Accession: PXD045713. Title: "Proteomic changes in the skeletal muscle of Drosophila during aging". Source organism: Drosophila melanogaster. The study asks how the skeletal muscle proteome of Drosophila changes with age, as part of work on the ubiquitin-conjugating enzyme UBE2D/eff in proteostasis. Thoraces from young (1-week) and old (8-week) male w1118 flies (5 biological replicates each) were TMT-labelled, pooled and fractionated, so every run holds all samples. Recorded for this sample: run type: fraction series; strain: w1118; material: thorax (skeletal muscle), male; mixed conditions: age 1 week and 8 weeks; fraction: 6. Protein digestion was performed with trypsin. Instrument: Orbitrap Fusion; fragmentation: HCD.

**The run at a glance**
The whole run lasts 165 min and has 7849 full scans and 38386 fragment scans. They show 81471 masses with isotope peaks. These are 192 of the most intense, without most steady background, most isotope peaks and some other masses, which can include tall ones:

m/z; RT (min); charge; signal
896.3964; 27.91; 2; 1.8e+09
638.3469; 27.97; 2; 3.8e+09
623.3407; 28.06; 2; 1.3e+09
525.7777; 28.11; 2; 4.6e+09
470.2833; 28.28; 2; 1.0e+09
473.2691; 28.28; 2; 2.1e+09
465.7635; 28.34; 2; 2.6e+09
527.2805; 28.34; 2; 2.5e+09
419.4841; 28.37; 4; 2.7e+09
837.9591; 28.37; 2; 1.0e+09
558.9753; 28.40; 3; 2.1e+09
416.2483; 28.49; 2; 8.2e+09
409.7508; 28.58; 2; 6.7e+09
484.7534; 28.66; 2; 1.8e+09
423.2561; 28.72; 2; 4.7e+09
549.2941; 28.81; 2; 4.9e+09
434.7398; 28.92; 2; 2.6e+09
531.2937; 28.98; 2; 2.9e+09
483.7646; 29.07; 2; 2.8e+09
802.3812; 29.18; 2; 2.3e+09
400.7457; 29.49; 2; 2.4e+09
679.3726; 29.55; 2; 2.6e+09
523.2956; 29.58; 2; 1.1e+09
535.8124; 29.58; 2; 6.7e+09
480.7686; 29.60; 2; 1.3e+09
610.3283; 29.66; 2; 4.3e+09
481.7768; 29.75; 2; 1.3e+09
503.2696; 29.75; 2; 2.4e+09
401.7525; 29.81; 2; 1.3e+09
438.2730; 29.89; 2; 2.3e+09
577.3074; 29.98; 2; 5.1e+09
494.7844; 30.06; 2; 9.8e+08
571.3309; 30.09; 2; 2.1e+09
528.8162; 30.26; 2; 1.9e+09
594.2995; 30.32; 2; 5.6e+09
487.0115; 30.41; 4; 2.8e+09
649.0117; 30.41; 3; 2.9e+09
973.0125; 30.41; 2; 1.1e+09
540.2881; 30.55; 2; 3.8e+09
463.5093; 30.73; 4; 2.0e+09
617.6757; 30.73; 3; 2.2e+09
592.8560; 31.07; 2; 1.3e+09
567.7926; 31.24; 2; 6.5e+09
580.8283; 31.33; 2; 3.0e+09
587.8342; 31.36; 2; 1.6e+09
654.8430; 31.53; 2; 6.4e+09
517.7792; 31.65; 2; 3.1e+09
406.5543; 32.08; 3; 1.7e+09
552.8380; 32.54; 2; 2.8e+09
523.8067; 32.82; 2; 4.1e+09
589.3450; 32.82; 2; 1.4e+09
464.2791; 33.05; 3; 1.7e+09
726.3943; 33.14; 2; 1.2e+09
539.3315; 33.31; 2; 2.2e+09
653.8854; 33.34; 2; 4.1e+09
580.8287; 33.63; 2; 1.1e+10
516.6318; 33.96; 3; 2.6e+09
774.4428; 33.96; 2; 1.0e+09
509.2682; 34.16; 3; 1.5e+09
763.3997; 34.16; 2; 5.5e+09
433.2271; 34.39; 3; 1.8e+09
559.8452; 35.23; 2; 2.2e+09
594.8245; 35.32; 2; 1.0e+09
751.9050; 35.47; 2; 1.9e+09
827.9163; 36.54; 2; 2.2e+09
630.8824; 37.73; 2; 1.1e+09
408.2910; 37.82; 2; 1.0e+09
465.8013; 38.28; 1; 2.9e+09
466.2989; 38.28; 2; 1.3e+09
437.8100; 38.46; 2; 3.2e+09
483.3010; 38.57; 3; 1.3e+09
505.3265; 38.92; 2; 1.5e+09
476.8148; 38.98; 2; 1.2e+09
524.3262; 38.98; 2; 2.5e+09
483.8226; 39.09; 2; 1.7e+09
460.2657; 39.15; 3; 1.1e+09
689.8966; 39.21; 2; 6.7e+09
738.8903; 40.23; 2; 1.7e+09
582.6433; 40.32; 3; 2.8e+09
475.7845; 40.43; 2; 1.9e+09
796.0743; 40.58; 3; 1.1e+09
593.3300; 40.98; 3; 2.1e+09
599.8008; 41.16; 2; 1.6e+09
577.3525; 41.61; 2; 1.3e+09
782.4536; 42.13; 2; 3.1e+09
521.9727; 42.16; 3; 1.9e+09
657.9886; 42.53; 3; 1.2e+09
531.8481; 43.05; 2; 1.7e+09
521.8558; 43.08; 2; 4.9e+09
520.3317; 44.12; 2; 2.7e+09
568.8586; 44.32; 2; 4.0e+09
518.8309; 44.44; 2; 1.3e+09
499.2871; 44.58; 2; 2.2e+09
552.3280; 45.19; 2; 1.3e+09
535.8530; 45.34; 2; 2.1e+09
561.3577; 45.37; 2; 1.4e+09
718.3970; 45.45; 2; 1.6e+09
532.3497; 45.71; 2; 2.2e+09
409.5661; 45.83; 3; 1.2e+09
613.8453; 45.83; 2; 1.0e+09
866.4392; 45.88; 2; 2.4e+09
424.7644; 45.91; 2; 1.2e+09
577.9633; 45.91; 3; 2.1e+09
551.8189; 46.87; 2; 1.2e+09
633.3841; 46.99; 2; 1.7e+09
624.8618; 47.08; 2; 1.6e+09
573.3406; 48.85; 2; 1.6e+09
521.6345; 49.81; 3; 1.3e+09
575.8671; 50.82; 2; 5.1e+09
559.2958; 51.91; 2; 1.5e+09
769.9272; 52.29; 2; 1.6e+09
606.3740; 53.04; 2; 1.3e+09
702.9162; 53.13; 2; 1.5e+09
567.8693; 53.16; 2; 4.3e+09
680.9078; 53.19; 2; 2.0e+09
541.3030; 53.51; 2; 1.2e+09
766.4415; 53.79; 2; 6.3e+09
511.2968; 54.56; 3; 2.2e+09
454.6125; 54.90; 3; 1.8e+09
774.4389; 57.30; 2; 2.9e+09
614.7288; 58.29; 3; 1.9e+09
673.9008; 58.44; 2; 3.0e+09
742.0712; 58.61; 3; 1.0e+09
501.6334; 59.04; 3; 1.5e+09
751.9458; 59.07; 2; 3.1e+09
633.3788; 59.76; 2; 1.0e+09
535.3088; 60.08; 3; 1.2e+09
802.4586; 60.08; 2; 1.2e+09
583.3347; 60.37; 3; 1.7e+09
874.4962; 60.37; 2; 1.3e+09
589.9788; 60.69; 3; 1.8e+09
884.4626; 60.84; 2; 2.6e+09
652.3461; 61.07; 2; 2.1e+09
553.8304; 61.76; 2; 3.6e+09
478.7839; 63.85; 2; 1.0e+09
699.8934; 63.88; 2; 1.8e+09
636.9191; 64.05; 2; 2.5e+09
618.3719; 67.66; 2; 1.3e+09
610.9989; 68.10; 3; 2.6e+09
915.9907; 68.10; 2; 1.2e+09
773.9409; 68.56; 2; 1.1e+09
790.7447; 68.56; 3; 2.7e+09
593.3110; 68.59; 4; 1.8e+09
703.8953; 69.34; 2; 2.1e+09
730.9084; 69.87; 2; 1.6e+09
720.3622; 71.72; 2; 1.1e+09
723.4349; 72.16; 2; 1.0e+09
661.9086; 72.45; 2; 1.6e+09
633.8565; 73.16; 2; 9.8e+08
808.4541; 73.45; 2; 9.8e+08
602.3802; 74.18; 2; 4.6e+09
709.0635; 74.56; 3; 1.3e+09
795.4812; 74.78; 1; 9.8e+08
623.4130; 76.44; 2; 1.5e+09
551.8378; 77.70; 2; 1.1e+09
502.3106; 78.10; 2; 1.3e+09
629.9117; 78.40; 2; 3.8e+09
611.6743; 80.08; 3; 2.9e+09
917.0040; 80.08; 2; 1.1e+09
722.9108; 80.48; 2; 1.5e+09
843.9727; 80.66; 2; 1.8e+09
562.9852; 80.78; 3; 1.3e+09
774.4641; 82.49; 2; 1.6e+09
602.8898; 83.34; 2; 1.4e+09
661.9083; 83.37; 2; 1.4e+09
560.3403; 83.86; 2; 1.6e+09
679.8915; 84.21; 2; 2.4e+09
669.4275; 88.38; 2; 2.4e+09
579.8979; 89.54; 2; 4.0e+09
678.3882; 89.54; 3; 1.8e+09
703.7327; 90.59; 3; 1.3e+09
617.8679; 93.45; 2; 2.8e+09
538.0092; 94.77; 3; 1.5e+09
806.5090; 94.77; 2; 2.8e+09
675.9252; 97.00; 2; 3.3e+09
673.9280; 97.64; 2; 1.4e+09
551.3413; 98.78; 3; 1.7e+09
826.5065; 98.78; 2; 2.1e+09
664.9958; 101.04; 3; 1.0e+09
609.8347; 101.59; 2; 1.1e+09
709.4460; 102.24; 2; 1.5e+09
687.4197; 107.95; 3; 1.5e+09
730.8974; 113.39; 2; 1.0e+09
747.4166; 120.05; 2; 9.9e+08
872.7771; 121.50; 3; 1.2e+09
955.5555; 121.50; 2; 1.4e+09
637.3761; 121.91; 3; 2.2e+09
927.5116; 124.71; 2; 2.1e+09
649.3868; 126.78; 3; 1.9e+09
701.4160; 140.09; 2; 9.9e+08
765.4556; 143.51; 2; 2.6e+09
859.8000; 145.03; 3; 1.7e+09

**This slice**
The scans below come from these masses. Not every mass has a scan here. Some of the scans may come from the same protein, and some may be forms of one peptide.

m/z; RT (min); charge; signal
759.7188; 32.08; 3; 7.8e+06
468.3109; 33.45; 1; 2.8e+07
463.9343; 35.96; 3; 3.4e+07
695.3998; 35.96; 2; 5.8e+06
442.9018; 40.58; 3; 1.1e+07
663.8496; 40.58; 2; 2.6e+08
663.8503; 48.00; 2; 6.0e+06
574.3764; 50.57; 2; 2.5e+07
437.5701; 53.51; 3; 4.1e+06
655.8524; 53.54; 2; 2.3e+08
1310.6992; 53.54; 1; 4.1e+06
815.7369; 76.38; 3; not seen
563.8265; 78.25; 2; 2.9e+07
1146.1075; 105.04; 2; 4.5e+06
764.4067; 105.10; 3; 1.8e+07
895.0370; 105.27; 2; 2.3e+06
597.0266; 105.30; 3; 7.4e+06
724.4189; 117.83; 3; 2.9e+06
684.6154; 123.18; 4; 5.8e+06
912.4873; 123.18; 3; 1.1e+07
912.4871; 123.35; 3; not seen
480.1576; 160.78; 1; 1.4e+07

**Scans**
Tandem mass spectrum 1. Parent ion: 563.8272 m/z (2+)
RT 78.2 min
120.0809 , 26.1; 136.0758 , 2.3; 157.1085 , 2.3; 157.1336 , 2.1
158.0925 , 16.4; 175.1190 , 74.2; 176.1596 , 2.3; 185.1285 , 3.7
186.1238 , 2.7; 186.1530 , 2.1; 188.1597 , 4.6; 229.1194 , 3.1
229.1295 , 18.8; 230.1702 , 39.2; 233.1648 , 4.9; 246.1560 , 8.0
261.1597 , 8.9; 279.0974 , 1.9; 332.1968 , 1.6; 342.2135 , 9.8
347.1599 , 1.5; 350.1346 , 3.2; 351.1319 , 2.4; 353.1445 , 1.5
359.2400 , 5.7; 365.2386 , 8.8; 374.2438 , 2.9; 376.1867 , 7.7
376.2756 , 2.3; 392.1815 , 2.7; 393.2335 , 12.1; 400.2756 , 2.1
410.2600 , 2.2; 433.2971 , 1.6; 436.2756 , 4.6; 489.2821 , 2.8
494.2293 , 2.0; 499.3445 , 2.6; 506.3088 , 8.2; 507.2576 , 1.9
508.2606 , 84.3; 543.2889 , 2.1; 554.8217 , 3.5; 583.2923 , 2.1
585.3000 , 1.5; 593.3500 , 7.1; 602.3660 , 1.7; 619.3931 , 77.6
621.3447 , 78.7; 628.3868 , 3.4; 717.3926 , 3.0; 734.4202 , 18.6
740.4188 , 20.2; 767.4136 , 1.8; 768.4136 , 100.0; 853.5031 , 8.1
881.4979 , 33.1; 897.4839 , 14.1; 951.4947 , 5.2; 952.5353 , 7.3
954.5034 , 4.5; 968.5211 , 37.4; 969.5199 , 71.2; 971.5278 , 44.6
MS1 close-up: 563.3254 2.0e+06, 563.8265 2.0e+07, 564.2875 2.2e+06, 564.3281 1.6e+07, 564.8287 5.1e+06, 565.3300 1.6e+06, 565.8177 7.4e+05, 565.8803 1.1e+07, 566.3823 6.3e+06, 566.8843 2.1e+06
Best candidate: [TMT6plex]-YDLFLAR
Confidence: very high
Assigned peaks: 175.1190: y1, 246.1560: y2, 359.2400: y3, 506.3088: y4, 619.3931: y5, 734.4202: y6, 393.2335: b1, 508.2606: b2, 621.3447: b3, 768.4136: b4, 881.4979: b5, 952.5353: b6, 157.1085: y1-H2O, 158.0925: y1-NH3, 229.1295: y2-NH3, 342.2135: y3-NH3, 489.2821: y4-NH3, 602.3660: y5-NH3, 717.3926: y6-NH3, 365.2386: a1, 593.3500: a3, 740.4188: a4, 853.5031: a5, 554.8217: p-H2O²⁺, 157.1336: int LA-CO, 185.1285: int LA, 229.1194: int DL, 233.1648: int LF-CO, 261.1597: int LF, 332.1968: int FLA, 374.2438: int LFL, 376.1867: int DLF, 120.0809: imm(F), 136.0758: imm(Y), 230.1702: cleaved tag

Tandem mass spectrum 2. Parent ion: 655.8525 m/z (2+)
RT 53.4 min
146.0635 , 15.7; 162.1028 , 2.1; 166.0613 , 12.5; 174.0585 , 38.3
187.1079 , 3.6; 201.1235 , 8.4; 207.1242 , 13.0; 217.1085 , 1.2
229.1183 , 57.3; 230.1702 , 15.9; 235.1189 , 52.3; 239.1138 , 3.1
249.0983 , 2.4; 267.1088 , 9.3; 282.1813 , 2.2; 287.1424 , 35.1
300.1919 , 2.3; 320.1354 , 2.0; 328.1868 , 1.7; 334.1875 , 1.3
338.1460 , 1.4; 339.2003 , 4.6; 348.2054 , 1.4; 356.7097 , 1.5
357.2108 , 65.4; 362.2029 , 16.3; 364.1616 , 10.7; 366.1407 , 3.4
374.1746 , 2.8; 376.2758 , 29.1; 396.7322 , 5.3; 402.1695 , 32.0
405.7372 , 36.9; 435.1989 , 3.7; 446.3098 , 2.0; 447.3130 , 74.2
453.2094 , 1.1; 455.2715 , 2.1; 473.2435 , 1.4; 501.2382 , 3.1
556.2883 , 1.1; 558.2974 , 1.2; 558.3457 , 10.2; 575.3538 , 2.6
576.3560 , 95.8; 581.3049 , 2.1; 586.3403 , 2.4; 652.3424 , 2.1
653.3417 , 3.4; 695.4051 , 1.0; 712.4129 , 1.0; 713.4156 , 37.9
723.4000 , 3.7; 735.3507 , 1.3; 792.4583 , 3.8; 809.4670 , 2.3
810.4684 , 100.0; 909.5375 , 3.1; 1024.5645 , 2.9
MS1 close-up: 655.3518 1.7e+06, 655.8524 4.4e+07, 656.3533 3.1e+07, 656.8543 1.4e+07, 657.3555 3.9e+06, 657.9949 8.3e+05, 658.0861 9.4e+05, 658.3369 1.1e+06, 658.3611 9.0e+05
Best candidate: [Acetyl]-MLDVPHEAK[TMT6plex]
Confidence: very high
Assigned peaks: 376.2758: y1, 447.3130: y2, 576.3560: y3, 713.4156: y4, 357.2108: y4²⁺, 810.4684: y5, 405.7372: y5²⁺, 909.5375: y6, 455.2715: y6²⁺, 1024.5645: y7, 174.0585: b1, 287.1424: b2, 402.1695: b3, 501.2382: b4, 735.3507: b6, 558.3457: y3-H2O, 695.4051: y4-H2O, 348.2054: y4-H2O²⁺, 792.4583: y5-H2O, 396.7322: y5-H2O²⁺, 146.0635: a1, 374.1746: a3, 473.2435: a4, 201.1235: int LD-CO, 207.1242: int PH-CO, 229.1183: int LD, 235.1189: int PH, 239.1138: int HE-CO, 249.0983: int HE-H2O, 267.1088: int HE, 320.1354: int HEA-H2O, 328.1868: int LDV, 334.1875: int VPH, 338.1460: int HEA, 364.1616: int PHE, 435.1989: int PHEA, 230.1702: cleaved tag

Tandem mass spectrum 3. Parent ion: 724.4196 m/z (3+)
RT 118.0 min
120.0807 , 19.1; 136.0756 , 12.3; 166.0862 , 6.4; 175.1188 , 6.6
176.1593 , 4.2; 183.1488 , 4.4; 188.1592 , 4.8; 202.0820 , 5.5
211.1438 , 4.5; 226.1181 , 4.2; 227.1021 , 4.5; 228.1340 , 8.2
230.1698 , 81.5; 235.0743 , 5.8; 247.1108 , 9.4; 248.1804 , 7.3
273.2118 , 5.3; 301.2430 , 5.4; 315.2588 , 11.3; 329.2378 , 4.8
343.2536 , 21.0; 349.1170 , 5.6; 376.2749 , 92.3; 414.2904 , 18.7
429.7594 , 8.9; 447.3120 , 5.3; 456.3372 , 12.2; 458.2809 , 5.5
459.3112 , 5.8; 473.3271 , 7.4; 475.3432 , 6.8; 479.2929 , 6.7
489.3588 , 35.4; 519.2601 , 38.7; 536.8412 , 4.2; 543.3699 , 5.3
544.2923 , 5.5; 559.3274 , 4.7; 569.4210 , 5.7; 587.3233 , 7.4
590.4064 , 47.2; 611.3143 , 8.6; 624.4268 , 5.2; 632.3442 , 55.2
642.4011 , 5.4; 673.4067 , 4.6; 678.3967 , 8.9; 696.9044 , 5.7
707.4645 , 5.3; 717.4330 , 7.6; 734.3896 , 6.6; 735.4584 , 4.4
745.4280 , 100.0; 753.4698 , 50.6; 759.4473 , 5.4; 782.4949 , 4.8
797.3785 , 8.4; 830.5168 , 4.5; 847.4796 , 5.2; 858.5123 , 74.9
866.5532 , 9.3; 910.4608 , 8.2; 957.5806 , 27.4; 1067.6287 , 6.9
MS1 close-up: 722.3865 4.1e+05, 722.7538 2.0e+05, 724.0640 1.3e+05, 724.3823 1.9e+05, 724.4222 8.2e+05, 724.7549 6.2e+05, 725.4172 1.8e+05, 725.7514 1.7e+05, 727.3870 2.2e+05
Best candidate: [TMT6plex]-SSDLLLVM[Oxidation]SNLYTLK[TMT6plex]
Confidence: very high
Assigned peaks: 376.2749: y1, 489.3588: y2, 590.4064: y3, 753.4698: y4, 866.5532: y5, 1067.6287: y7, 519.2601: b3, 632.3442: b4, 745.4280: b5, 858.5123: b6, 957.5806: b7, 735.4584: y4-H2O, 717.4330: a5, 830.5168: a6, 202.0820: int SN, 228.1340: int NL, 235.0743: int M[Oxidation]S, 247.1108: int VM[Oxidation], 349.1170: int M[Oxidation]SN, 136.0756: imm(Y), 230.1698: cleaved tag

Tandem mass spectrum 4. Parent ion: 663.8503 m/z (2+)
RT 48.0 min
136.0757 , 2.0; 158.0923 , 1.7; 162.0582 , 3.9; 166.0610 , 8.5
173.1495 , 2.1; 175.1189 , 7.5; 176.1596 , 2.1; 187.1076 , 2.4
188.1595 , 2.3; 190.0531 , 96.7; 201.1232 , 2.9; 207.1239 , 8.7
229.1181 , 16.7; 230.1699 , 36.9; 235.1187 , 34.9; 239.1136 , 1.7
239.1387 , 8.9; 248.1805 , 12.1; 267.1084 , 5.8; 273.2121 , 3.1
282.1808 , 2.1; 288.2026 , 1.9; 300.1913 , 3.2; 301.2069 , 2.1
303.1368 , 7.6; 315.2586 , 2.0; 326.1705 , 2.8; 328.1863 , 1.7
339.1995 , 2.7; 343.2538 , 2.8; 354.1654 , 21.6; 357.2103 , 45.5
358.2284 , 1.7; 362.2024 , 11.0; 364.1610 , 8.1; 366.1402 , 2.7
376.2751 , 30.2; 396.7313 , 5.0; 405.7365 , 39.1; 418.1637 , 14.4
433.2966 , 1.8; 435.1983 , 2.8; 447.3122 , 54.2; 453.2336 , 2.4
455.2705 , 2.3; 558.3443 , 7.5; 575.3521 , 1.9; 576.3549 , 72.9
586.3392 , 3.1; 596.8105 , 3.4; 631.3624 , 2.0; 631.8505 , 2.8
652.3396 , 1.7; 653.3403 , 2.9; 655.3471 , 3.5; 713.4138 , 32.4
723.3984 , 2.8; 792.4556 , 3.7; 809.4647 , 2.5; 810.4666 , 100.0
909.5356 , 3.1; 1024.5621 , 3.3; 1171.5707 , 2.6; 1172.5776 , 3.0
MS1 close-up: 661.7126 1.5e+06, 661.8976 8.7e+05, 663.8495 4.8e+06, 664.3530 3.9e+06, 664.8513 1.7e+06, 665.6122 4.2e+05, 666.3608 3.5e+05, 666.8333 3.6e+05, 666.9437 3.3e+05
Against scan 2, this peptide measures about 16.00 Da heavier. Recurring here: scan 2's y3, y4, y4²⁺, y5, y5²⁺, y6, y6²⁺ and y7. Shifted by that mass: that scan's b1 to 190.0531, b2 to 303.1368, b3 to 418.1637.
Best candidate: [Acetyl]-M[Oxidation]LDVPHEAK[TMT6plex]
Confidence: very high
Assigned peaks: 376.2751: y1, 447.3122: y2, 576.3549: y3, 713.4138: y4, 357.2103: y4²⁺, 810.4666: y5, 405.7365: y5²⁺, 909.5356: y6, 455.2705: y6²⁺, 1024.5621: y7, 190.0531: b1, 303.1368: b2, 418.1637: b3, 558.3443: y3-H2O, 792.4556: y5-H2O, 396.7313: y5-H2O²⁺, 239.1387: b2-CH4SO, 354.1654: b3-CH4SO, 453.2336: b4-CH4SO, 162.0582: a1, 631.8505: p-CH4SO²⁺, 201.1232: int LD-CO, 207.1239: int PH-CO, 229.1181: int LD, 235.1187: int PH, 239.1136: int HE-CO, 267.1084: int HE, 328.1863: int LDV, 364.1610: int PHE, 435.1983: int PHEA, 230.1699: cleaved tag

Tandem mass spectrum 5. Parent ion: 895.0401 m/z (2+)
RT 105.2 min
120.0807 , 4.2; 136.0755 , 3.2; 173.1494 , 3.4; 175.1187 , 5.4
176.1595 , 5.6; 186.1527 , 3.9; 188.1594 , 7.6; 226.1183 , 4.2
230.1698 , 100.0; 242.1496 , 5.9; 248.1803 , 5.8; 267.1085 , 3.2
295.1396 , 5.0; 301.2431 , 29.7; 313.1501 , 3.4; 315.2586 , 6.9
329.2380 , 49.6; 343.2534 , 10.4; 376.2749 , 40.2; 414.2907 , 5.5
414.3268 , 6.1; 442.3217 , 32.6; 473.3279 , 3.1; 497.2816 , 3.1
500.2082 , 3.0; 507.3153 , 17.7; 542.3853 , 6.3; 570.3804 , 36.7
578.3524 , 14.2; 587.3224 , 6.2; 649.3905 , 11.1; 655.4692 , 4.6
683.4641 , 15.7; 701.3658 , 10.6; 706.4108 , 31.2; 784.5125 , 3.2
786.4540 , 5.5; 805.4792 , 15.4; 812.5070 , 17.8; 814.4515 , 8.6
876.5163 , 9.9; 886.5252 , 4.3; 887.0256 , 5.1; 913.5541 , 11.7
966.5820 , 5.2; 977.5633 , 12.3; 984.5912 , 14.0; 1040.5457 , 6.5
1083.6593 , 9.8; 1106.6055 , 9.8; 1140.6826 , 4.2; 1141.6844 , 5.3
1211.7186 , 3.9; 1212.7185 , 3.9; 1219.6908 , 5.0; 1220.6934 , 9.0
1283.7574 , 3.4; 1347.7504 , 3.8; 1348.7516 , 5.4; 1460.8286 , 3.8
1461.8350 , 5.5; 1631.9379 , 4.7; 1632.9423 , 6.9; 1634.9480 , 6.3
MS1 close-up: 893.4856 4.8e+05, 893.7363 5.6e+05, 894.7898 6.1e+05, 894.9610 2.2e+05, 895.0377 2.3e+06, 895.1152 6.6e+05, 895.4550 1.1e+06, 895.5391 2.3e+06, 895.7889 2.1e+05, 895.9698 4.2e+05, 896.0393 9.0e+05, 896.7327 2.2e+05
Best candidate: [TMT6plex]-VIQLETAVGAAMK[TMT6plex]
Confidence: very high
Assigned peaks: 376.2749: y1, 507.3153: y2, 578.3524: y3, 649.3905: y4, 706.4108: y5, 805.4792: y6, 876.5163: y7, 977.5633: y8, 1106.6055: y9, 1219.6908: y10, 1347.7504: y11, 1460.8286: y12, 329.2380: b1, 442.3217: b2, 570.3804: b3, 683.4641: b4, 812.5070: b5, 913.5541: b6, 984.5912: b7, 1083.6593: b8, 1140.6826: b9, 1211.7186: b10, 966.5820: b7-H2O, 301.2431: a1, 414.3268: a2, 542.3853: a3, 655.4692: a4, 784.5125: a5, 886.5252: p-NH3²⁺, 242.1496: int IQ, 230.1698: cleaved tag, 887.0256: p-NH3²⁺ 13C, 1141.6844: b9 13C, 1212.7185: b10 13C, 1348.7516: y11 13C, 1461.8350: y12 13C

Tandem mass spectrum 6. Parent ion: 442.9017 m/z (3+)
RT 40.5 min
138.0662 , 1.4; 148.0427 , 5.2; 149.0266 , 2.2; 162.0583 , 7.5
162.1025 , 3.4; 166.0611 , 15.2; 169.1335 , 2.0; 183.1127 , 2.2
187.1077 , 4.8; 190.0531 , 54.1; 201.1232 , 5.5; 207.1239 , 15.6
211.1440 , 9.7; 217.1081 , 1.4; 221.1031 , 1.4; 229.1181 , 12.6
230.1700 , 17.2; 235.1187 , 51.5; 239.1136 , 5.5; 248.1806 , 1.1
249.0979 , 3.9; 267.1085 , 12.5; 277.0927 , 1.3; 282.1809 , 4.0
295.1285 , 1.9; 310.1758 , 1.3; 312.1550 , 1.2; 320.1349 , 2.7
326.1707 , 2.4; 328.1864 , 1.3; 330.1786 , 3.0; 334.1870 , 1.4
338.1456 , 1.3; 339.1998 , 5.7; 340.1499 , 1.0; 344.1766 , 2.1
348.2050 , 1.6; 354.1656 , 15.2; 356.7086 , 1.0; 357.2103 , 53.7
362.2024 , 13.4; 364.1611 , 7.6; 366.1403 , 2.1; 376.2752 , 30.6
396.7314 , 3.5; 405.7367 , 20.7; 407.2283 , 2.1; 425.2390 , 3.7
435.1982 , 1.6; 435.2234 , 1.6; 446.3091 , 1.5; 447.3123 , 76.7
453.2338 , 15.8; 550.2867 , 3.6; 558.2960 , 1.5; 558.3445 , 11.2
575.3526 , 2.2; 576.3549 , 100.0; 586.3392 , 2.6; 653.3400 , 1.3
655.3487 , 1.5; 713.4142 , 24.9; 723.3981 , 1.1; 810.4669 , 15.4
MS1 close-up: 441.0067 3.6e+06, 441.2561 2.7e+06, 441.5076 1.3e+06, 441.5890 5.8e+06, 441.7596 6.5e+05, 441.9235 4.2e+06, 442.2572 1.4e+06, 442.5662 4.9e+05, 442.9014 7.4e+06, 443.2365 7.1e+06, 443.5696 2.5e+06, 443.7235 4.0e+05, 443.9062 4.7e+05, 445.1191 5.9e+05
Same neutral mass as scan 4, in a different charge state, but 7 min earlier. The peaks in common include that scan's b1, y1, y2, y3, y4, y4²⁺, y5 and y5²⁺.
Best candidate: [Acetyl]-M[Oxidation]LDVPHEAK[TMT6plex]
Confidence: very high
Assigned peaks: 376.2752: y1, 447.3123: y2, 576.3549: y3, 713.4142: y4, 357.2103: y4²⁺, 810.4669: y5, 405.7367: y5²⁺, 190.0531: b1, 558.3445: y3-H2O, 348.2050: y4-H2O²⁺, 396.7314: y5-H2O²⁺, 354.1656: b3-CH4SO, 453.2338: b4-CH4SO, 550.2867: b5-CH4SO, 162.0583: a1, 201.1232: int LD-CO, 207.1239: int PH-CO, 229.1181: int LD, 235.1187: int PH, 239.1136: int HE-CO, 249.0979: int HE-H2O, 267.1085: int HE, 312.1550: int DVP, 320.1349: int HEA-H2O, 328.1864: int LDV, 334.1870: int VPH, 338.1456: int HEA, 364.1611: int PHE, 425.2390: int LDVP, 435.1982: int PHEA, 230.1700: cleaved tag

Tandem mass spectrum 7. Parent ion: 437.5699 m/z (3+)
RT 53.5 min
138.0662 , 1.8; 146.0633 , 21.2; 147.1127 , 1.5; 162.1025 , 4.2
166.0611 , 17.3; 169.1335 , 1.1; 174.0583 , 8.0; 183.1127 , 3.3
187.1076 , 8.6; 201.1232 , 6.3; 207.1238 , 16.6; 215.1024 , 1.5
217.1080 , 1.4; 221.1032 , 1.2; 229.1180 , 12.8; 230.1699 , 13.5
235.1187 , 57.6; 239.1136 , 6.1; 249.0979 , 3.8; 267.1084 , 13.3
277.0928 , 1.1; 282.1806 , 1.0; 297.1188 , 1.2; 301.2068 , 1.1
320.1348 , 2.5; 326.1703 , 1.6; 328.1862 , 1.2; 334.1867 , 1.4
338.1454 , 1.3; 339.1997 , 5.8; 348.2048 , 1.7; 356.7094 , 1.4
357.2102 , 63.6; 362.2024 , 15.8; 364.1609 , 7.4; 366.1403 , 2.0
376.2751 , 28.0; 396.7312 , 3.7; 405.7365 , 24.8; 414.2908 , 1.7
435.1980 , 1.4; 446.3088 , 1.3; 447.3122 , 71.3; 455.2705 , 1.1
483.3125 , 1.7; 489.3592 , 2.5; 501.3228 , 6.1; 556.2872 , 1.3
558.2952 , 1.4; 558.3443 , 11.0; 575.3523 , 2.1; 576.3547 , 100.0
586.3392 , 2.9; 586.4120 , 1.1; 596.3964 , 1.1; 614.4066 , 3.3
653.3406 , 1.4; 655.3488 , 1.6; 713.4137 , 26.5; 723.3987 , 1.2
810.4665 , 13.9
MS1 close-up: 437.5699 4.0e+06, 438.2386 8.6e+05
The same neutral mass as scan 2, in a different charge state and at about the same time. The peaks in common include scan 2's y1, y2, y3, y4, y4²⁺, y5, y5²⁺ and y6²⁺.
Best candidate: [Acetyl]-MLDVPHEAK[TMT6plex]
Confidence: very high
Assigned peaks: 376.2751: y1, 447.3122: y2, 576.3547: y3, 713.4137: y4, 357.2102: y4²⁺, 810.4665: y5, 405.7365: y5²⁺, 455.2705: y6²⁺, 174.0583: b1, 558.3443: y3-H2O, 348.2048: y4-H2O²⁺, 396.7312: y5-H2O²⁺, 146.0633: a1, 187.1076: int DV-CO, 201.1232: int LD-CO, 207.1238: int PH-CO, 215.1024: int DV, 229.1180: int LD, 235.1187: int PH, 239.1136: int HE-CO, 249.0979: int HE-H2O, 267.1084: int HE, 320.1348: int HEA-H2O, 328.1862: int LDV, 334.1867: int VPH, 338.1454: int HEA, 364.1609: int PHE, 435.1980: int PHEA, 230.1699: cleaved tag

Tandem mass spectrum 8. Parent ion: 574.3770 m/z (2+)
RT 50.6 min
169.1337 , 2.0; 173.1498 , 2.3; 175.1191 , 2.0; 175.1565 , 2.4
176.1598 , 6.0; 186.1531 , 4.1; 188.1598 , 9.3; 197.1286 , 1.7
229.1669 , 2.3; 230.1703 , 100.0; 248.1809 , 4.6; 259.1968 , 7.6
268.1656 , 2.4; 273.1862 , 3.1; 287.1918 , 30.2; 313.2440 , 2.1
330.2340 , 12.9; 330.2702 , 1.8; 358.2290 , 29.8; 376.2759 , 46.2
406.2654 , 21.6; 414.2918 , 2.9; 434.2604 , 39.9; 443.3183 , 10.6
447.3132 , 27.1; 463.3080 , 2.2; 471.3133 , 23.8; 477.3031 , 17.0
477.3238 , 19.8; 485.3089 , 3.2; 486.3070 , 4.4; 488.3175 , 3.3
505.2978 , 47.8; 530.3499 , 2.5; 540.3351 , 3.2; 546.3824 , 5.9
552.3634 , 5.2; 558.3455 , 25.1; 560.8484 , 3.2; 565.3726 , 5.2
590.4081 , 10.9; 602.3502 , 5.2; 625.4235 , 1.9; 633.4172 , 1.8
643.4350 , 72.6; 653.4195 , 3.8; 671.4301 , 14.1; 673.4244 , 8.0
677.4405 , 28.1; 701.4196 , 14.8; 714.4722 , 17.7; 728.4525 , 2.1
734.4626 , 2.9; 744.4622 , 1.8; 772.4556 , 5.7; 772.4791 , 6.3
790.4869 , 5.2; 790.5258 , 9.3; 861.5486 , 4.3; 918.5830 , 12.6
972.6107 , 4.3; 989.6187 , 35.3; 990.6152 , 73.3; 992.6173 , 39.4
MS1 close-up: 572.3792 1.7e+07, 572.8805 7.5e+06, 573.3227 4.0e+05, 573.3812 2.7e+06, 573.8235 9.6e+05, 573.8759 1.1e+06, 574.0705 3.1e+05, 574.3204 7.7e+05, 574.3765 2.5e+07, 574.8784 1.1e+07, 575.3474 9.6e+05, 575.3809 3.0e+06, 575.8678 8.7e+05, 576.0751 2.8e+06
Best candidate: [TMT6plex]-GAISLTK[TMT6plex]
Confidence: very high
Assigned peaks: 376.2759: y1, 477.3238: y2, 590.4081: y3, 677.4405: y4, 790.5258: y5, 287.1918: b1, 358.2290: b2, 471.3133: b3, 558.3455: b4, 671.4301: b5, 772.4791: b6, 540.3351: b4-H2O, 653.4195: b5-H2O, 259.1968: a1, 330.2340: a2, 443.3183: a3, 530.3499: a4, 565.3726: p-H2O²⁺, 230.1703: cleaved tag
Looks chimeric with: [TMT6plex]-GFAPVAK[TMT6plex]/2 at m/z 574.36, with 434.2604: b2, 447.3132: y2, 505.2978: b3, 546.3824: y3, 602.3502: b4, 643.4350: y4, 701.4196: b5, 714.4722: y5, 772.4556: b6

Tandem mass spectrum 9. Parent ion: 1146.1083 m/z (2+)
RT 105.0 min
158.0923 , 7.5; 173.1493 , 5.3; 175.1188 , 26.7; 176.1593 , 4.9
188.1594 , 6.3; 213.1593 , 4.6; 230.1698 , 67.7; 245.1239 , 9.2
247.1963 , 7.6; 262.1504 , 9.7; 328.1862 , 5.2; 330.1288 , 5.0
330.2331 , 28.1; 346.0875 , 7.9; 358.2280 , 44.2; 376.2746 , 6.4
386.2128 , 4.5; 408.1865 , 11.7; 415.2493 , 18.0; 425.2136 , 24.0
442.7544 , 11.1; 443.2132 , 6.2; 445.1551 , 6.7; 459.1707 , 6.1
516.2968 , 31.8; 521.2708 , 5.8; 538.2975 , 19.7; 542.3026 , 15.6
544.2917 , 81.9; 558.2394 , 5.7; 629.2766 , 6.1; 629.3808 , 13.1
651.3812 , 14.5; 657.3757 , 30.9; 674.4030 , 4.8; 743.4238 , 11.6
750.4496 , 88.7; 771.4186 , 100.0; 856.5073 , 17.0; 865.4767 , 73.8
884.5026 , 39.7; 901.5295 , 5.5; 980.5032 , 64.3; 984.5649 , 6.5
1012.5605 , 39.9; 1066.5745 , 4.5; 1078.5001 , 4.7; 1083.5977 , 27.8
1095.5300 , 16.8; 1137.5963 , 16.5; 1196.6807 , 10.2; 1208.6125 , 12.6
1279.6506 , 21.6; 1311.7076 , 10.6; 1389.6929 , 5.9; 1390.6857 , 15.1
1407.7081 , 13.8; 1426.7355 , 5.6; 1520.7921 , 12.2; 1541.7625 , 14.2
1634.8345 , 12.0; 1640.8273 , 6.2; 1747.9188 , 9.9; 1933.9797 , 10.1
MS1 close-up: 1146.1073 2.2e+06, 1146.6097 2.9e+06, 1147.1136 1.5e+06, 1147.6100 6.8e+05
Best candidate: [TMT6plex]-QGELNIQAIDDDVIIYSR
Confidence: very high
Assigned peaks: 175.1188: y1, 262.1504: y2, 425.2136: y3, 538.2975: y4, 651.3812: y5, 750.4496: y6, 865.4767: y7, 980.5032: y8, 1095.5300: y9, 1208.6125: y10, 1279.6506: y11, 1407.7081: y12, 1520.7921: y13, 1634.8345: y14, 1747.9188: y15, 1933.9797: y17, 358.2280: b1, 415.2493: b2, 544.2917: b3, 657.3757: b4, 771.4186: b5, 884.5026: b6, 1012.5605: b7, 1083.5977: b8, 1196.6807: b9, 1311.7076: b10, 1426.7355: b11, 1541.7625: b12, 1640.8273: b13, 158.0923: y1-NH3, 245.1239: y2-NH3, 408.1865: y3-NH3, 521.2708: y4-NH3, 1078.5001: y9-NH3, 1389.6929: y12-H2O, 1390.6857: y12-NH3, 1066.5745: b8-NH3, 330.2331: a1, 516.2968: a3, 629.3808: a4, 743.4238: a5, 856.5073: a6, 984.5649: a7, 1137.5963: p-NH3²⁺, 213.1593: int VI, 328.1862: int DVI, 330.1288: int DDV, 346.0875: int DDD, 443.2132: int DDVI, 445.1551: int DDDV, 459.1707: int IDDD, 230.1698: cleaved tag

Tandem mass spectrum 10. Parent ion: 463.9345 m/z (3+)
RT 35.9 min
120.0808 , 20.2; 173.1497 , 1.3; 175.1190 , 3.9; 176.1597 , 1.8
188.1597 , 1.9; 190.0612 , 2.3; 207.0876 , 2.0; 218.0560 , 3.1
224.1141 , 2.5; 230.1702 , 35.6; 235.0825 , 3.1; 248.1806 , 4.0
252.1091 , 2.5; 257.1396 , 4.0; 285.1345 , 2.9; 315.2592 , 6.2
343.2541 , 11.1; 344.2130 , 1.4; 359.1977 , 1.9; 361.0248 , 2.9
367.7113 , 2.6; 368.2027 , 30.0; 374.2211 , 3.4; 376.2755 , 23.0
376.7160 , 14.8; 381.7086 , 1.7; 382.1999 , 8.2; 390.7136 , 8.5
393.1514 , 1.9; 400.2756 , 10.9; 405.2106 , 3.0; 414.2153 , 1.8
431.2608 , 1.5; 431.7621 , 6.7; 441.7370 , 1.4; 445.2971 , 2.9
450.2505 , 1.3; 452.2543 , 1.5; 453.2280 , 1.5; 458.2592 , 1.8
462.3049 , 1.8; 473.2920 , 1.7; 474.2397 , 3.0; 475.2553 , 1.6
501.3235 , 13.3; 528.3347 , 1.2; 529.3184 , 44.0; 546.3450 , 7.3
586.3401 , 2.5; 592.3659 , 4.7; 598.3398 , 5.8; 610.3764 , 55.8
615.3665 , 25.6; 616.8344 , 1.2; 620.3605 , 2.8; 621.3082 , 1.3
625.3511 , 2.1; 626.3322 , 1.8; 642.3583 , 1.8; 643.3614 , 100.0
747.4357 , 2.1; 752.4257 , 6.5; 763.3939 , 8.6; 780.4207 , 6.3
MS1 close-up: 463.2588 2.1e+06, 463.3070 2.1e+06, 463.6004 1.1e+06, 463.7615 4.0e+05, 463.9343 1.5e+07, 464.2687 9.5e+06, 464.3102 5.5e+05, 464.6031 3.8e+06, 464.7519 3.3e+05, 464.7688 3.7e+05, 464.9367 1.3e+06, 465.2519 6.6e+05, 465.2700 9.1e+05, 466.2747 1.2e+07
Best candidate: [TMT6plex]-LGENHFSK[TMT6plex]
Confidence: very high
Assigned peaks: 376.2755: y1, 610.3764: y3, 747.4357: y4, 374.2211: y4²⁺, 343.2541: b1, 400.2756: b2, 529.3184: b3, 643.3614: b4, 780.4207: b5, 390.7136: b5²⁺, 445.2971: y2-H2O, 592.3659: y3-H2O, 625.3511: b4-H2O, 626.3322: b4-NH3, 763.3939: b5-NH3, 381.7086: b5-H2O²⁺, 382.1999: b5-NH3²⁺, 315.2592: a1, 501.3235: a3, 615.3665: a4, 752.4257: a5, 458.2592: p-NH3³⁺, 224.1141: int NH-CO, 252.1091: int NH, 257.1396: int HF-CO, 285.1345: int HF, 120.0808: imm(F), 230.1702: cleaved tag

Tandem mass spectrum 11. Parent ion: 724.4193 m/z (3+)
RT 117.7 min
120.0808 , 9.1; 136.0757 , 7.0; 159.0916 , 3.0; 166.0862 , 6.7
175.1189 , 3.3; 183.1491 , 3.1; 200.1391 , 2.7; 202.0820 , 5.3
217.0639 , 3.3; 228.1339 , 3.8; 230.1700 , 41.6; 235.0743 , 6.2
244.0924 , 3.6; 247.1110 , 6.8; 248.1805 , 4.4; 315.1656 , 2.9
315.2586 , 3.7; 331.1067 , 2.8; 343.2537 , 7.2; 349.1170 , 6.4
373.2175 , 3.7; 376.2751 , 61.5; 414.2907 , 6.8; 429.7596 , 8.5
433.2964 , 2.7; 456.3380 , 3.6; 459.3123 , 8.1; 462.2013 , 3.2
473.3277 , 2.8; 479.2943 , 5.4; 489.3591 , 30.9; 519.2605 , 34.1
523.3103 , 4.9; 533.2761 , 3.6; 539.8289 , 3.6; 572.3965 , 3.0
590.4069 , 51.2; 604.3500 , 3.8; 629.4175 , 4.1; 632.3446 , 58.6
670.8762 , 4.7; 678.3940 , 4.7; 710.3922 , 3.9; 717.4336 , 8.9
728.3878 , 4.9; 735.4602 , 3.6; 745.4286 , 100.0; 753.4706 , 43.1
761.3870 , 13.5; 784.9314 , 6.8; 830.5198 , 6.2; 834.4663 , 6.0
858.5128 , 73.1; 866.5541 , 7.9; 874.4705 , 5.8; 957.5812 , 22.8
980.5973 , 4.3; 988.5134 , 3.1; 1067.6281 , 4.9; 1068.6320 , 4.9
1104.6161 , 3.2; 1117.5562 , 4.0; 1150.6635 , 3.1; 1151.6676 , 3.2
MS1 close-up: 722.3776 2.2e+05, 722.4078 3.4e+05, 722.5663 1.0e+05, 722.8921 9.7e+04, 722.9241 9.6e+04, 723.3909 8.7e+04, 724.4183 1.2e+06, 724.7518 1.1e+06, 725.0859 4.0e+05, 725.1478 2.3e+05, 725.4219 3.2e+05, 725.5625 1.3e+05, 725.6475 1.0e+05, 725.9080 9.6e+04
The same precursor as scan 3 and at about the same time. Shared peaks include that scan's b6, b7, y1, y2, y3, y4, y5 and y7.
Best candidate: [TMT6plex]-SSDLLLVM[Oxidation]SNLYTLK[TMT6plex]
Confidence: very high
Assigned peaks: 376.2751: y1, 489.3591: y2, 590.4069: y3, 753.4706: y4, 866.5541: y5, 980.5973: y6, 1067.6281: y7, 519.2605: b3, 632.3446: b4, 745.4286: b5, 858.5128: b6, 957.5812: b7, 1104.6161: b8, 572.3965: y3-H2O, 735.4602: y4-H2O, 1150.6635: y8-CH4SO, 604.3500: a4, 717.4336: a5, 830.5198: a6, 200.1391: int NL-CO, 202.0820: int SN, 217.0639: int M[Oxidation]S-H2O, 228.1339: int NL, 235.0743: int M[Oxidation]S, 247.1110: int VM[Oxidation], 315.1656: int SNL, 331.1067: int M[Oxidation]SN-H2O, 349.1170: int M[Oxidation]SN, 462.2013: int M[Oxidation]SNL, 136.0757: imm(Y), 230.1700: cleaved tag, 1068.6320: y7 13C, 1151.6676: y8-CH4SO 13C

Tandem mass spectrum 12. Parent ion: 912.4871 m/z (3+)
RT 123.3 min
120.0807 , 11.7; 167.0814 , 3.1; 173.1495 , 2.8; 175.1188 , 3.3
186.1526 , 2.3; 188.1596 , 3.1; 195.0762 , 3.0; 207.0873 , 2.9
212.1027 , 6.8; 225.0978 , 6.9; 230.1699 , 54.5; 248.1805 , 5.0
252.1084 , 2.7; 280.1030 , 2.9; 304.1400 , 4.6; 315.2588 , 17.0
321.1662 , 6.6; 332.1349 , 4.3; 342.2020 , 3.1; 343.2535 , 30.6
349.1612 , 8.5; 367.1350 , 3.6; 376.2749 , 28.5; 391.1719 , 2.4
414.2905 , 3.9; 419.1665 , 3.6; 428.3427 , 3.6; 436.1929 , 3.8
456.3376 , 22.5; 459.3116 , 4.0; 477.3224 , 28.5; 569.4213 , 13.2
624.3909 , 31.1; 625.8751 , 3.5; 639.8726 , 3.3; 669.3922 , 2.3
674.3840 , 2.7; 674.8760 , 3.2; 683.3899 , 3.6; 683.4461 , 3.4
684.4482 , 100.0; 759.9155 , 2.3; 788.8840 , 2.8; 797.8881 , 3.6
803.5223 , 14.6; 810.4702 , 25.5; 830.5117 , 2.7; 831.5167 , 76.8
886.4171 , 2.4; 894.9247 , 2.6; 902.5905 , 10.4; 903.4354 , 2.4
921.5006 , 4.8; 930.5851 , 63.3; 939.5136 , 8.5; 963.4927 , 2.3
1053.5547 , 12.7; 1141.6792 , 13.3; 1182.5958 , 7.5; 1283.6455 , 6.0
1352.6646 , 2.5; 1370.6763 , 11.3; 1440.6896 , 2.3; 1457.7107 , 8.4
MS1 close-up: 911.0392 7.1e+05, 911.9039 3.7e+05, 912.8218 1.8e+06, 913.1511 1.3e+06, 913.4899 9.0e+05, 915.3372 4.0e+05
Best candidate: [TMT6plex]-IILDFVPNHSSTENEWFTK[TMT6plex]
Confidence: very high
Assigned peaks: 376.2749: y1, 477.3224: y2, 624.3909: y3, 810.4702: y4, 939.5136: y5, 1053.5547: y6, 1182.5958: y7, 1283.6455: y8, 1370.6763: y9, 1457.7107: y10, 797.8881: y11²⁺, 903.4354: y13²⁺, 343.2535: b1, 456.3376: b2, 569.4213: b3, 684.4482: b4, 831.5167: b5, 930.5851: b6, 1141.6792: b8, 639.8726: b9²⁺, 683.3899: b10²⁺, 963.4927: b15²⁺, 459.3116: y2-H2O, 921.5006: y5-H2O, 1352.6646: y9-H2O, 1440.6896: y10-NH3, 788.8840: y11-H2O²⁺, 894.9247: y13-NH3²⁺, 674.3840: b10-H2O²⁺, 674.8760: b10-NH3²⁺, 315.2588: a1, 428.3427: a2, 803.5223: a5, 902.5905: a6, 207.0873: int HS-H2O, 212.1027: int PN, 225.0978: int HS, 252.1084: int NH, 342.2020: int ILD, 349.1612: int PNH, 436.1929: int PNHS, 120.0807: imm(F), 230.1699: cleaved tag

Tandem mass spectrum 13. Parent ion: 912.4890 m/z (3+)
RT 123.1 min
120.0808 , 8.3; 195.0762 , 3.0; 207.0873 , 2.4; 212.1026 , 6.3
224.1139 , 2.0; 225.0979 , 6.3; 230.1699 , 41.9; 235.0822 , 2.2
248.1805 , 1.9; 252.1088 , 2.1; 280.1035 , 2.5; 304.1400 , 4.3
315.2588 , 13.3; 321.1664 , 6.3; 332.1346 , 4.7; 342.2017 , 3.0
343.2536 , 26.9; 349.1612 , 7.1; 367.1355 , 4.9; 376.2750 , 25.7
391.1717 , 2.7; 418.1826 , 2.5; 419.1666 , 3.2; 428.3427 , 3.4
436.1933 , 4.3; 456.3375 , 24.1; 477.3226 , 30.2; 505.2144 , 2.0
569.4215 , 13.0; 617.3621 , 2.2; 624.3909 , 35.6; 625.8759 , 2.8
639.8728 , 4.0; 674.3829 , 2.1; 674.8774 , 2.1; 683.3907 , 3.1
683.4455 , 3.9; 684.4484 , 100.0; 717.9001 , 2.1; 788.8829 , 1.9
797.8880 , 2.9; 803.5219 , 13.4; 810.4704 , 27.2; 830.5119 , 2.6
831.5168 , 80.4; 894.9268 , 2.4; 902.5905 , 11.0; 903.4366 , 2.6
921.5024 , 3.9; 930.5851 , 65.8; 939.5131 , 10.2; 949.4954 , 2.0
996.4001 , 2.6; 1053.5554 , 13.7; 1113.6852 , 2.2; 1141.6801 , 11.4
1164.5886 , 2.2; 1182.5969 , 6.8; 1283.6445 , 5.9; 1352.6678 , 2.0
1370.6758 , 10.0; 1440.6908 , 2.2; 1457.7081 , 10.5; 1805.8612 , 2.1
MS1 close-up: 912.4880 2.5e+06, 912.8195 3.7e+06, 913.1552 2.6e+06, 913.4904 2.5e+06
The same precursor as scan 12 and at about the same time. The peaks in common include scan 12's y5, y6, y7, y8, y9, y10, y11²⁺ and y13²⁺.
Best candidate: [TMT6plex]-IILDFVPNHSSTENEWFTK[TMT6plex]
Confidence: very high
Assigned peaks: 376.2750: y1, 477.3226: y2, 624.3909: y3, 810.4704: y4, 939.5131: y5, 1053.5554: y6, 1182.5969: y7, 1283.6445: y8, 1370.6758: y9, 1457.7081: y10, 797.8880: y11²⁺, 1805.8612: y13, 903.4366: y13²⁺, 343.2536: b1, 456.3375: b2, 569.4215: b3, 684.4484: b4, 831.5168: b5, 930.5851: b6, 1141.6801: b8, 639.8728: b9²⁺, 683.3907: b10²⁺, 921.5024: y5-H2O, 1164.5886: y7-H2O, 1352.6678: y9-H2O, 1440.6908: y10-NH3, 788.8829: y11-H2O²⁺, 894.9268: y13-NH3²⁺, 674.3829: b10-H2O²⁺, 674.8774: b10-NH3²⁺, 717.9001: b11-H2O²⁺, 315.2588: a1, 428.3427: a2, 803.5219: a5, 902.5905: a6, 1113.6852: a8, 207.0873: int HS-H2O, 212.1026: int PN, 224.1139: int NH-CO, 225.0979: int HS, 252.1088: int NH, 342.2017: int ILD, 349.1612: int PNH, 436.1933: int PNHS, 120.0808: imm(F), 230.1699: cleaved tag

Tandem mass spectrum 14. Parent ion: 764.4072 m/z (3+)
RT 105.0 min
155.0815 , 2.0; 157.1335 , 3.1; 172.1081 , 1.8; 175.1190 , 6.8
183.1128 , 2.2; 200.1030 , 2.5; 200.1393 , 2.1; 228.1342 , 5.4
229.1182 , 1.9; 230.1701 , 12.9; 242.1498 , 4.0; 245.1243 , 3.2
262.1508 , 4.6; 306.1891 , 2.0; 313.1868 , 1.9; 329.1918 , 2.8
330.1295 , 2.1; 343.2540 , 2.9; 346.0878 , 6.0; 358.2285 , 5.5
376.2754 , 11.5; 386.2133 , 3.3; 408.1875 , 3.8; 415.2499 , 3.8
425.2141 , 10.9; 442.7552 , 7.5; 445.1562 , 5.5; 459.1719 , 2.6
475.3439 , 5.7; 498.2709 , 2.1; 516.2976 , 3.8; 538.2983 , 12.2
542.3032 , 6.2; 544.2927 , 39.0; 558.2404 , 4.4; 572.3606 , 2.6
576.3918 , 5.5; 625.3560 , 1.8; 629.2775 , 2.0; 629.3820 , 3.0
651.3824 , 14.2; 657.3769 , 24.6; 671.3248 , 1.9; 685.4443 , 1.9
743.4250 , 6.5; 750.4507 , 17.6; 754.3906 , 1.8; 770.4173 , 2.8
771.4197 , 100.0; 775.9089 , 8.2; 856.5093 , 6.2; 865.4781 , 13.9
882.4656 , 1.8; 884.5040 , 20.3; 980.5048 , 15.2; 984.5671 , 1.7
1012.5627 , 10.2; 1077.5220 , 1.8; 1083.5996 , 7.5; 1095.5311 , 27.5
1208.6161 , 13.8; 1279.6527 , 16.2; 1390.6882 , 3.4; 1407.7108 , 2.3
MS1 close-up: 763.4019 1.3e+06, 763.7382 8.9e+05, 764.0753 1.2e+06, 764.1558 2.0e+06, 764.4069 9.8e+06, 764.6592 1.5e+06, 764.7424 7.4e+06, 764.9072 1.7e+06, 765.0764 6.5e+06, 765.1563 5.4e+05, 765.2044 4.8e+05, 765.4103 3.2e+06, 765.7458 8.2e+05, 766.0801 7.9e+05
The same neutral mass as scan 9, at another charge and at about the same time. Recurring here: scan 9's y5, y6, y7, y8, y9, y10, y11 and y12.
Best candidate: [TMT6plex]-QGELNIQAIDDDVIIYSR
Confidence: very high
Assigned peaks: 175.1190: y1, 262.1508: y2, 425.2141: y3, 538.2983: y4, 651.3824: y5, 750.4507: y6, 865.4781: y7, 980.5048: y8, 1095.5311: y9, 1208.6161: y10, 1279.6527: y11, 1407.7108: y12, 358.2285: b1, 415.2499: b2, 544.2927: b3, 657.3769: b4, 771.4197: b5, 884.5040: b6, 1012.5627: b7, 1083.5996: b8, 245.1243: y2-NH3, 408.1875: y3-NH3, 1077.5220: y9-H2O, 1390.6882: y12-NH3, 754.3906: b5-NH3, 516.2976: a3, 629.3820: a4, 743.4250: a5, 856.5093: a6, 984.5671: a7, 172.1081: int QA-CO, 200.1030: int QA, 200.1393: int LN-CO, 228.1342: int LN, 229.1182: int ID, 242.1498: int IQ, 313.1868: int IQA, 330.1295: int DDV, 346.0878: int DDD, 445.1562: int DDDV, 459.1719: int IDDD, 230.1701: cleaved tag

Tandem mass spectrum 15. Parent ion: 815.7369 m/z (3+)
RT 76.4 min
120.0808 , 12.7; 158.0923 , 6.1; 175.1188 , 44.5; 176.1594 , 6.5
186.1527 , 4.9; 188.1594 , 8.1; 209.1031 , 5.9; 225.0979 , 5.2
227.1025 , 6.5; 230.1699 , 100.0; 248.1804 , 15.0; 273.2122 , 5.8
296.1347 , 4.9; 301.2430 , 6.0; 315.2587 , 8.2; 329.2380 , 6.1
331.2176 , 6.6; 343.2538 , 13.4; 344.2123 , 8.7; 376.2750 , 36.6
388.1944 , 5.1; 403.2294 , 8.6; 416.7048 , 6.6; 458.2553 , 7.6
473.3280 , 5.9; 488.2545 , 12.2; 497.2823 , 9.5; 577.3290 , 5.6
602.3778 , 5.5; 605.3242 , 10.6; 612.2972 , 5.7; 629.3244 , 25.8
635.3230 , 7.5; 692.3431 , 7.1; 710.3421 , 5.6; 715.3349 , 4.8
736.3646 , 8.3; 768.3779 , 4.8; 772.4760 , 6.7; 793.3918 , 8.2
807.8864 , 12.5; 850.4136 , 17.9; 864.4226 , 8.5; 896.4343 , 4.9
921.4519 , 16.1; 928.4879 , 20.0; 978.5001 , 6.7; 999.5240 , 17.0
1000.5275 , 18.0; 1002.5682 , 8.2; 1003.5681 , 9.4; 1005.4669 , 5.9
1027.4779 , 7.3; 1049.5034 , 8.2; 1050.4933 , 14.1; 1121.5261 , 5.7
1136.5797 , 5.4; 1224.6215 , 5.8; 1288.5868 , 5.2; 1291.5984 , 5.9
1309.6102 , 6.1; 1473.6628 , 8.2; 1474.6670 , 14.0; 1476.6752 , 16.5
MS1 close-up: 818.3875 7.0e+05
Best candidate: [TMT6plex]-EEFGTGAEATSHALWPEIDR
Confidence: very high
Assigned peaks: 175.1188: y1, 403.2294: y3, 629.3244: y5, 928.4879: y7, 999.5240: y8, 1136.5797: y9, 488.2545: b2, 635.3230: b3, 692.3431: b4, 793.3918: b5, 850.4136: b6, 921.4519: b7, 1050.4933: b8, 1121.5261: b9, 1309.6102: b11, 158.0923: y1-NH3, 612.2972: y5-NH3, 1291.5984: b11-H2O, 331.2176: a1, 296.1347: int SHA, 120.0808: imm(F), 230.1699: cleaved tag, 1000.5275: y8 13C

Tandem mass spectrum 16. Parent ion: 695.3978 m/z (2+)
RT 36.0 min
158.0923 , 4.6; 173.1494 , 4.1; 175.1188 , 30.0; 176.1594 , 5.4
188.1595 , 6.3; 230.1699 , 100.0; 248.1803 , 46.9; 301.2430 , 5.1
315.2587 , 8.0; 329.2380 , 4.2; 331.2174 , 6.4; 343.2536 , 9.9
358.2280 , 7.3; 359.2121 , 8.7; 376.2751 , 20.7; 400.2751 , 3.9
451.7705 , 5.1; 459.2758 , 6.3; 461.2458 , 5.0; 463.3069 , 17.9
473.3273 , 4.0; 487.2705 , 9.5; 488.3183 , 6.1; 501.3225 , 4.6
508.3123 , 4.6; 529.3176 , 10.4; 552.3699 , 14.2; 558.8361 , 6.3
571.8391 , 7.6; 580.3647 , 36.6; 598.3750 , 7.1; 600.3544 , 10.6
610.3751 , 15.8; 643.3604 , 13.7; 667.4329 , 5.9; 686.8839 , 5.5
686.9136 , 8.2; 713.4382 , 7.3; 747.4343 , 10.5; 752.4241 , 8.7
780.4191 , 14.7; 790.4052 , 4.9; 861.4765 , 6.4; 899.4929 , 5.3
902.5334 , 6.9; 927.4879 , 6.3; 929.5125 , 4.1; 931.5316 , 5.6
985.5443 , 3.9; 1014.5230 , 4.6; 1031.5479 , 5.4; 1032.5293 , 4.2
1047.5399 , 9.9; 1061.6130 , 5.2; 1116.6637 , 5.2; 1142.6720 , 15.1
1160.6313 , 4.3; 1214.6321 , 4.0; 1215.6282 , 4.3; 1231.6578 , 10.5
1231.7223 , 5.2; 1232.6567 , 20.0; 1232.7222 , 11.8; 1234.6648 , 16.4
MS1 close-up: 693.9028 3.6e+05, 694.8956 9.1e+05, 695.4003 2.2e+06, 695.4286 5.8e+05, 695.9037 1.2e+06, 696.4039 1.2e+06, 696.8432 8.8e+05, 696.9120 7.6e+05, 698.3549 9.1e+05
The same neutral mass as scan 10, in a different charge state and at about the same time. Shared peaks include that scan's b1, b2, b3, b4, b5, y1, y3 and y4.
Best candidate: [TMT6plex]-LGENHFSK[TMT6plex]
Confidence: very high
Assigned peaks: 376.2751: y1, 463.3069: y2, 610.3751: y3, 747.4343: y4, 861.4765: y5, 1047.5399: y7, 343.2536: b1, 400.2751: b2, 529.3176: b3, 643.3604: b4, 780.4191: b5, 927.4879: b6, 1014.5230: b7, 315.2587: a1, 501.3225: a3, 752.4241: a5, 899.4929: a6, 686.8839: p-NH3²⁺, 230.1699: cleaved tag

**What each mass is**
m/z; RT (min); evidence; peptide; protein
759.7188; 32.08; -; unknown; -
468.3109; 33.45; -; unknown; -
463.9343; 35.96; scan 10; [TMT6plex]-LGENHFSK[TMT6plex]; Ugp
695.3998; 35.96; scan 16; [TMT6plex]-LGENHFSK[TMT6plex]; Ugp
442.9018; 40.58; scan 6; [Acetyl]-M[Oxidation]LDVPHEAK[TMT6plex]; Ugp
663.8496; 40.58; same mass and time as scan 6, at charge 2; [Acetyl]-M[Oxidation]LDVPHEAK[TMT6plex]; Ugp
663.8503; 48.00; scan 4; [Acetyl]-M[Oxidation]LDVPHEAK[TMT6plex]; Ugp
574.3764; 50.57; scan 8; [TMT6plex]-GAISLTK[TMT6plex]; cert
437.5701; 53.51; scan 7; [Acetyl]-MLDVPHEAK[TMT6plex]; Ugp
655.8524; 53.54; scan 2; [Acetyl]-MLDVPHEAK[TMT6plex]; Ugp
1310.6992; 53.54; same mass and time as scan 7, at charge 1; [Acetyl]-MLDVPHEAK[TMT6plex]; Ugp
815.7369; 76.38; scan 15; [TMT6plex]-EEFGTGAEATSHALWPEIDR; cert
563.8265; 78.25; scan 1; [TMT6plex]-YDLFLAR; udt
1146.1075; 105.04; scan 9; [TMT6plex]-QGELNIQAIDDDVIIYSR; Mal-A1
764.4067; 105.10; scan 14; [TMT6plex]-QGELNIQAIDDDVIIYSR; Mal-A1
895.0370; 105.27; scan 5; [TMT6plex]-VIQLETAVGAAMK[TMT6plex]; Ugp
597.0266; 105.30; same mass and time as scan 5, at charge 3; [TMT6plex]-VIQLETAVGAAMK[TMT6plex]; Ugp
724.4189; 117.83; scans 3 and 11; [TMT6plex]-SSDLLLVM[Oxidation]SNLYTLK[TMT6plex]; Ugp
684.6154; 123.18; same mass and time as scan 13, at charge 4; [TMT6plex]-IILDFVPNHSSTENEWFTK[TMT6plex]; Mal-A1
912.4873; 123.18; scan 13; [TMT6plex]-IILDFVPNHSSTENEWFTK[TMT6plex]; Mal-A1
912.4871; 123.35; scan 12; [TMT6plex]-IILDFVPNHSSTENEWFTK[TMT6plex]; Mal-A1
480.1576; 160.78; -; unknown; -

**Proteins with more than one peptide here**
- Scans 2, 3, 4, 5, 6, 7, 10, 11 and 16: 4 peptides of UTP--glucose-1-phosphate uridylyltransferase (Ugp, Q9VSW2). These scans cover residues 1-9, 369-381, 402-416 and 436-443 of its 513 residues.
- Scans 8 and 15: 2 peptides of Ceramide transfer protein (cert, Q9Y128). These scans cover residues 83-89 and 353-372 of its 601 residues.
- Scans 9, 12, 13 and 14: 2 peptides of Maltase A1 (Mal-A1, P07190). These scans cover residues 112-130 and 492-509 of its 577 residues.